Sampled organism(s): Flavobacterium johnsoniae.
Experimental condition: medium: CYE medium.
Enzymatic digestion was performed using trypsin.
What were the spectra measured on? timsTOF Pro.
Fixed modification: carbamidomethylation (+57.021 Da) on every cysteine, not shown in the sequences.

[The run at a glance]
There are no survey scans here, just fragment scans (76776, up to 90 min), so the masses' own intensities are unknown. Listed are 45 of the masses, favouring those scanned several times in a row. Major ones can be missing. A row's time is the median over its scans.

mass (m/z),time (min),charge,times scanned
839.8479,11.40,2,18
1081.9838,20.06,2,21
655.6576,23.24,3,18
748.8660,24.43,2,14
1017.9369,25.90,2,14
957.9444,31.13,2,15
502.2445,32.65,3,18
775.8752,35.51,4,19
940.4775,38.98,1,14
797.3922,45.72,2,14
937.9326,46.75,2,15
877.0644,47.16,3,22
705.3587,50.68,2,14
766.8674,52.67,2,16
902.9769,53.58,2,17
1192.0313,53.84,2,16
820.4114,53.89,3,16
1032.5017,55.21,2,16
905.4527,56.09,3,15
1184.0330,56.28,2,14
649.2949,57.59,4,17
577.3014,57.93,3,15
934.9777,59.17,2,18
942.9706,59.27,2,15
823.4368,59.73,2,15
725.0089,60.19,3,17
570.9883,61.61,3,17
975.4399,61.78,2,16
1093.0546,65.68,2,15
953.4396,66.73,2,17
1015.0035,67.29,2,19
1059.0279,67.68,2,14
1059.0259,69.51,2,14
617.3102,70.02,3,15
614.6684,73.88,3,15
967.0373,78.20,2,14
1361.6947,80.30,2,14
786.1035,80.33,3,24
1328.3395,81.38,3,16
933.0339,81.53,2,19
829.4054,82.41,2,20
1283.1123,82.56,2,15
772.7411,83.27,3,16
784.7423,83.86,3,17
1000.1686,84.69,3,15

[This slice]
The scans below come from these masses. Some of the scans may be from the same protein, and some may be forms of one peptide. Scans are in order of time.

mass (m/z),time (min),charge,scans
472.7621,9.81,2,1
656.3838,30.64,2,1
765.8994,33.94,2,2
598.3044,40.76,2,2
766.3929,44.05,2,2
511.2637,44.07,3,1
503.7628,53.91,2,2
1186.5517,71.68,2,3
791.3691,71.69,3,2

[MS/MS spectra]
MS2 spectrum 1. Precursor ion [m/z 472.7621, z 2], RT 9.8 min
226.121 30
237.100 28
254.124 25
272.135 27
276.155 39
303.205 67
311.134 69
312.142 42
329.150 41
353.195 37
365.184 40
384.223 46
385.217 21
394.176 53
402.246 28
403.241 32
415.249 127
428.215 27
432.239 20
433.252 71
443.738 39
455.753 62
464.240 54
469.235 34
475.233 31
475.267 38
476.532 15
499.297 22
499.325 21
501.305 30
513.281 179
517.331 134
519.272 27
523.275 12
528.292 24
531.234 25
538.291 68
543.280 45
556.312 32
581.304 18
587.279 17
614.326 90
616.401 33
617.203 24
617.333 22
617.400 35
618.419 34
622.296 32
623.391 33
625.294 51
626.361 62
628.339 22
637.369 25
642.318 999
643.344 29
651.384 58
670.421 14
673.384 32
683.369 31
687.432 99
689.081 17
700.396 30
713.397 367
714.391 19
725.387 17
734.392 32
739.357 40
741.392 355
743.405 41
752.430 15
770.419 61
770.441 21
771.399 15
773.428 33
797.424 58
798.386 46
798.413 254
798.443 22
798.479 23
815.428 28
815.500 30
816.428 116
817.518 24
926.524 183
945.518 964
Ions assigned:
- 303.205: y3
- 432.239: y4
- 673.384: y6
- 415.249: y7^2
- 272.135: b2
- 385.217: b3
- 513.281: b4
- 642.318: b5
- 741.392: b6
- 798.413: b7
- 543.280: y5-NH3
- 254.124: b2-H2O
- 625.294: b5-NH3
- 614.326: a5
- 713.397: a6
- 770.419: a7
- 464.240: precursor-NH3^2
Leading candidate: DRLQEVGK (high)
From: Fe-S oxidoreductase-like protein (Fjoh_4583, A5FB45)

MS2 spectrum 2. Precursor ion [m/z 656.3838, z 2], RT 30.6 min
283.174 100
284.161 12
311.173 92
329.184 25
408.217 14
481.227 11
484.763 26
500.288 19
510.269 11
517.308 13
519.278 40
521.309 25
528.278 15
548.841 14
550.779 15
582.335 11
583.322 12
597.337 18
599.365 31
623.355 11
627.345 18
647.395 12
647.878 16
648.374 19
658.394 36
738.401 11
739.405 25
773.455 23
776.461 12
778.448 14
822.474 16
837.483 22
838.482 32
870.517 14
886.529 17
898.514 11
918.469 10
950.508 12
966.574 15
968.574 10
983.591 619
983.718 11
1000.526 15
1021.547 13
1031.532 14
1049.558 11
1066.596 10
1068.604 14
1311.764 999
Ions assigned:
- 773.455: y7
- 886.529: y8
- 983.591: y9
- 548.841: y10^2
- 599.365: y11^2
- 329.184: b4
- 1066.596: b11
- 627.345: y6-H2O
- 966.574: y9-NH3
- 311.173: b4-H2O
- 521.309: b6-H2O
- 778.448: b8-H2O
- 950.508: b10-NH3
- 1049.558: b11-NH3
- 647.878: precursor-NH3^2
- 1311.764: precursor
- 648.374: precursor-NH3^2 iso1
Leading candidate: GGTIPLKENGVVK (high)
From: BatB-like protein (Fjoh_0720, A5FM12)

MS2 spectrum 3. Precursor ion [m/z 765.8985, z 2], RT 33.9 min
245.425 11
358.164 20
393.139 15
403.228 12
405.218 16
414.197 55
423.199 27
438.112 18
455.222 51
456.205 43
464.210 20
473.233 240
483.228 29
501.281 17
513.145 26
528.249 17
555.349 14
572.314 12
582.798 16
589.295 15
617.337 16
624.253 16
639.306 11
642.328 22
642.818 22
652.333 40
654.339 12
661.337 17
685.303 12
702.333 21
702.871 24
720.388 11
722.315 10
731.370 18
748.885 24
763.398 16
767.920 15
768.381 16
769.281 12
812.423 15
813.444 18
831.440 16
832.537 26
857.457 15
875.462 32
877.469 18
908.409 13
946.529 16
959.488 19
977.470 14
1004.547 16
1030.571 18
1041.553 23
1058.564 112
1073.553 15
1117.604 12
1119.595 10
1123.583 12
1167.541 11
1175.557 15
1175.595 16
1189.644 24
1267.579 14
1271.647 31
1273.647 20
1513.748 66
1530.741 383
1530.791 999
Ions assigned:
- 473.233: y4
- 572.314: y5
- 875.462: y8
- 1117.604: y10
- 652.333: y12^2
- 414.197: b4
- 528.249: b5
- 812.423: b8
- 959.488: b9
- 1058.564: b10
- 455.222: y4-H2O
- 456.205: y4-NH3
- 702.333: y6-NH3
- 857.457: y8-H2O
- 639.306: b6-NH3
- 1041.553: b10-NH3
- 1030.571: a10
- 1530.791: precursor
Leading candidate: NIDANKGVFVPDNK (high)
From: Fe-S oxidoreductase-like protein (Fjoh_4583, A5FB45)

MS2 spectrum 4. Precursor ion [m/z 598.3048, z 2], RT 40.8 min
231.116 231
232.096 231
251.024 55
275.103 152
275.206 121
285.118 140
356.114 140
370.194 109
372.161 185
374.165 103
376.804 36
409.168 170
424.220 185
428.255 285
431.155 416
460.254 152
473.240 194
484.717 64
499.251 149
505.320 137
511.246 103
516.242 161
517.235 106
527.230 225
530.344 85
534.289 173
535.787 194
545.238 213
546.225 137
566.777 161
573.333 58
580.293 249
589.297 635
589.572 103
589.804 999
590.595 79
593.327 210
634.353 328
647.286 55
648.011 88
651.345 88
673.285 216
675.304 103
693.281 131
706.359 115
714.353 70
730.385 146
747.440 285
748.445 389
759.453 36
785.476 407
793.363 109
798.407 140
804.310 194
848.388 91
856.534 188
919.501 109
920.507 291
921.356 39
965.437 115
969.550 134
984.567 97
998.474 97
Ions assigned:
- 275.206: y2
- 505.320: y4
- 634.353: y5
- 747.440: y6
- 919.501: y8
- 460.254: y8^2
- 431.155: b4-H2O
- 673.285: b6-H2O
- 804.310: b7-H2O
- 516.242: b9-H2O^2
- 589.297: precursor-H2O^2
- 473.240: internal IEMV
Leading candidate: EFGDIEMVKK (medium) or EFGDLEMVKK (very low)
These differ only by I and L, which have the same mass.
From: BatB-like protein (Fjoh_0720, A5FM12)

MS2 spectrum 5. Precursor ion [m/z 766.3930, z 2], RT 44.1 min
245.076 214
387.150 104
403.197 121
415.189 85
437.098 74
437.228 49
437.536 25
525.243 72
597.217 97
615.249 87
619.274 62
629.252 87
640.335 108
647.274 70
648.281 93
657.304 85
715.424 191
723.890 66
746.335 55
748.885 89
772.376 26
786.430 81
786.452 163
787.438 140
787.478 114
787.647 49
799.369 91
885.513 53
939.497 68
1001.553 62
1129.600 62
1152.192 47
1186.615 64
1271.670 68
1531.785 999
Ions assigned:
- 786.452: y7
- 885.513: y8
- 1129.600: y10
- 403.197: b4
- 647.274: b6
- 746.335: b7
- 629.252: b6-H2O
- 799.369: b8-H2O
- 619.274: a6
- 1531.785: precursor
Leading candidate: SMLAEDVAPSRLDK (low)
From: BatB-like protein (Fjoh_0720, A5FM12), if the peptide is right

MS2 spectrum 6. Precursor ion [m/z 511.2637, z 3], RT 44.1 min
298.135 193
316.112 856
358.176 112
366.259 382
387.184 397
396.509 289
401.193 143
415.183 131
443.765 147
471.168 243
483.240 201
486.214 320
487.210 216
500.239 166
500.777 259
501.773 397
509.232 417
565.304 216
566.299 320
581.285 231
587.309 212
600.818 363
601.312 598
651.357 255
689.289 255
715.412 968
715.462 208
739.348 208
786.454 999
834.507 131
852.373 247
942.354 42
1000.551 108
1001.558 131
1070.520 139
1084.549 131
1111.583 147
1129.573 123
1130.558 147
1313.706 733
Ions assigned:
- 715.412: y6
- 786.454: y7
- 1000.551: y9
- 500.777: y9^2
- 1129.573: y10
- 565.304: y10^2
- 600.818: y11^2
- 1313.706: y12
- 1111.583: y10-H2O
- 415.183: internal AEDV
- 1001.558: y9 iso1
Leading candidate: SMLAEDVAPSRLDK (fairly high)
From: BatB-like protein (Fjoh_0720, A5FM12)

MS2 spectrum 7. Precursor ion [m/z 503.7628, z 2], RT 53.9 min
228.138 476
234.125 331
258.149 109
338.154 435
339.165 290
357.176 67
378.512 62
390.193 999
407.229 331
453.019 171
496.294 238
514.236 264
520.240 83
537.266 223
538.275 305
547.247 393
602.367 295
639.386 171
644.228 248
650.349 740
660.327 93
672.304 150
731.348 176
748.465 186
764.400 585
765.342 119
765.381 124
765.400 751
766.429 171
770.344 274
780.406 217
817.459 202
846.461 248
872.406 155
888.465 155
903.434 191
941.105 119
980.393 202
Ions assigned:
- 390.193: y3
- 537.266: y4
- 650.349: y5
- 357.176: b3
- 520.240: y4-NH3
- 339.165: b3-H2O
Leading candidate: ELNLFNEK (high)
From: BatB-like protein (Fjoh_0720, A5FM12)

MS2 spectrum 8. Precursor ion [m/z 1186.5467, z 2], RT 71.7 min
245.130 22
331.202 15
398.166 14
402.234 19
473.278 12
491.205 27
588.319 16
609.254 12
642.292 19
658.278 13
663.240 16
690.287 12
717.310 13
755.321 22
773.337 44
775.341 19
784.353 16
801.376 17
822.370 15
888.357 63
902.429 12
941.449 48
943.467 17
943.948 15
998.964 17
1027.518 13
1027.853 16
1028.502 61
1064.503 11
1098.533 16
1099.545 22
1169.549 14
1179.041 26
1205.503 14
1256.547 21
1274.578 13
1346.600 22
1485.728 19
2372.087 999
Ions assigned:
- 331.202: y3
- 402.234: y4
- 473.278: y5
- 1027.518: y10
- 1098.533: y11
- 941.449: y19^2
- 998.964: y20^2
- 1064.503: y21^2
- 245.130: b2
- 491.205: b4
- 773.337: b7
- 888.357: b8
- 1274.578: b12
- 755.321: b7-H2O
- 1256.547: b12-H2O
- 642.292: internal PNADPF
Leading candidate: LMMDPNADPFAAAPVDENAAPSK (fairly high)
From: Fe-S oxidoreductase-like protein (Fjoh_4583, A5FB45)

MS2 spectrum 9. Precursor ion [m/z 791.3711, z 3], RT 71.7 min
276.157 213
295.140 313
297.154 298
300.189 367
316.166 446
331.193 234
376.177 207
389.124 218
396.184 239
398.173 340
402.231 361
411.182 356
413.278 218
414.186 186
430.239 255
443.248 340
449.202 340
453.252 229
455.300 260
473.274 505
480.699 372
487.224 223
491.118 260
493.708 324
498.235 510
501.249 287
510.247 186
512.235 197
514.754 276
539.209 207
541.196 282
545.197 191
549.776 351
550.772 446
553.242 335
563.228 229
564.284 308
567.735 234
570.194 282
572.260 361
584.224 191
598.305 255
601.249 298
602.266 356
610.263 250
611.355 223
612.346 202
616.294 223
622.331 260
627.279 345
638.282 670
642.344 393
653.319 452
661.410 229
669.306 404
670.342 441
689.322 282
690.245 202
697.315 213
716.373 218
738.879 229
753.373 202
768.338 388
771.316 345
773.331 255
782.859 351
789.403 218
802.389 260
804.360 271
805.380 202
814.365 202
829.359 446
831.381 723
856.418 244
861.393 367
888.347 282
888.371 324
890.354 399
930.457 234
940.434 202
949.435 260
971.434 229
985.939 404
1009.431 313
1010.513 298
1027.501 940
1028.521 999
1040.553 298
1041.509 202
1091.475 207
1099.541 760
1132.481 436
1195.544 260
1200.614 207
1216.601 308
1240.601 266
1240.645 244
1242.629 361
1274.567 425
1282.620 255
The same neutral mass as scan 8, at another charge and at about the same time. Recurring here: that scan's b7, b8, b12, y3, y4, y5 and y10.
Ions assigned:
- 331.193: y3
- 402.231: y4
- 473.274: y5
- 831.381: y8
- 930.457: y9
- 1027.501: y10
- 549.776: y11^2
- 1240.601: y13
- 376.177: b3
- 773.331: b7
- 888.347: b8
- 1132.481: b10
- 1274.567: b12
- 814.365: y8-NH3
Leading candidate: LMMDPNADPFAAAPVDENAAPSK (high)
From: Fe-S oxidoreductase-like protein (Fjoh_4583, A5FB45)

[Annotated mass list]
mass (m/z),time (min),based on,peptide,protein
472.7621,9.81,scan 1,DRLQEVGK,Fe-S oxidoreductase-like protein (A5FB45)
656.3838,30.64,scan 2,GGTIPLKENGVVK,BatB-like protein (A5FM12)
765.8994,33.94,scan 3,NIDANKGVFVPDNK,Fe-S oxidoreductase-like protein (A5FB45)
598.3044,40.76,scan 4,EFGDIEMVKK (I or L uncertain),BatB-like protein (A5FM12)
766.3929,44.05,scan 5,SMLAEDVAPSRLDK (uncertain),"BatB-like protein (A5FM12), if the peptide is right"
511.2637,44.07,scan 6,SMLAEDVAPSRLDK,BatB-like protein (A5FM12)
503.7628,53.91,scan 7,ELNLFNEK,BatB-like protein (A5FM12)
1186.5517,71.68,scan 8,LMMDPNADPFAAAPVDENAAPSK,Fe-S oxidoreductase-like protein (A5FB45)
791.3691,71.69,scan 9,LMMDPNADPFAAAPVDENAAPSK,Fe-S oxidoreductase-like protein (A5FB45)

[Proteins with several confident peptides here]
- Scans 1, 3, 8 and 9: 3 peptides of Fe-S oxidoreductase-like protein (Fjoh_4583, A5FB45). These scans cover residues 269-291 and 341-362 of its 443 residues.
- Scans 2, 4, 6 and 7: 4 peptides of BatB-like protein (Fjoh_0720, A5FM12). These scans cover residues 35-44, 100-113, 229-241 and 336-343 of its 344 residues. Scan 5 may belong here too.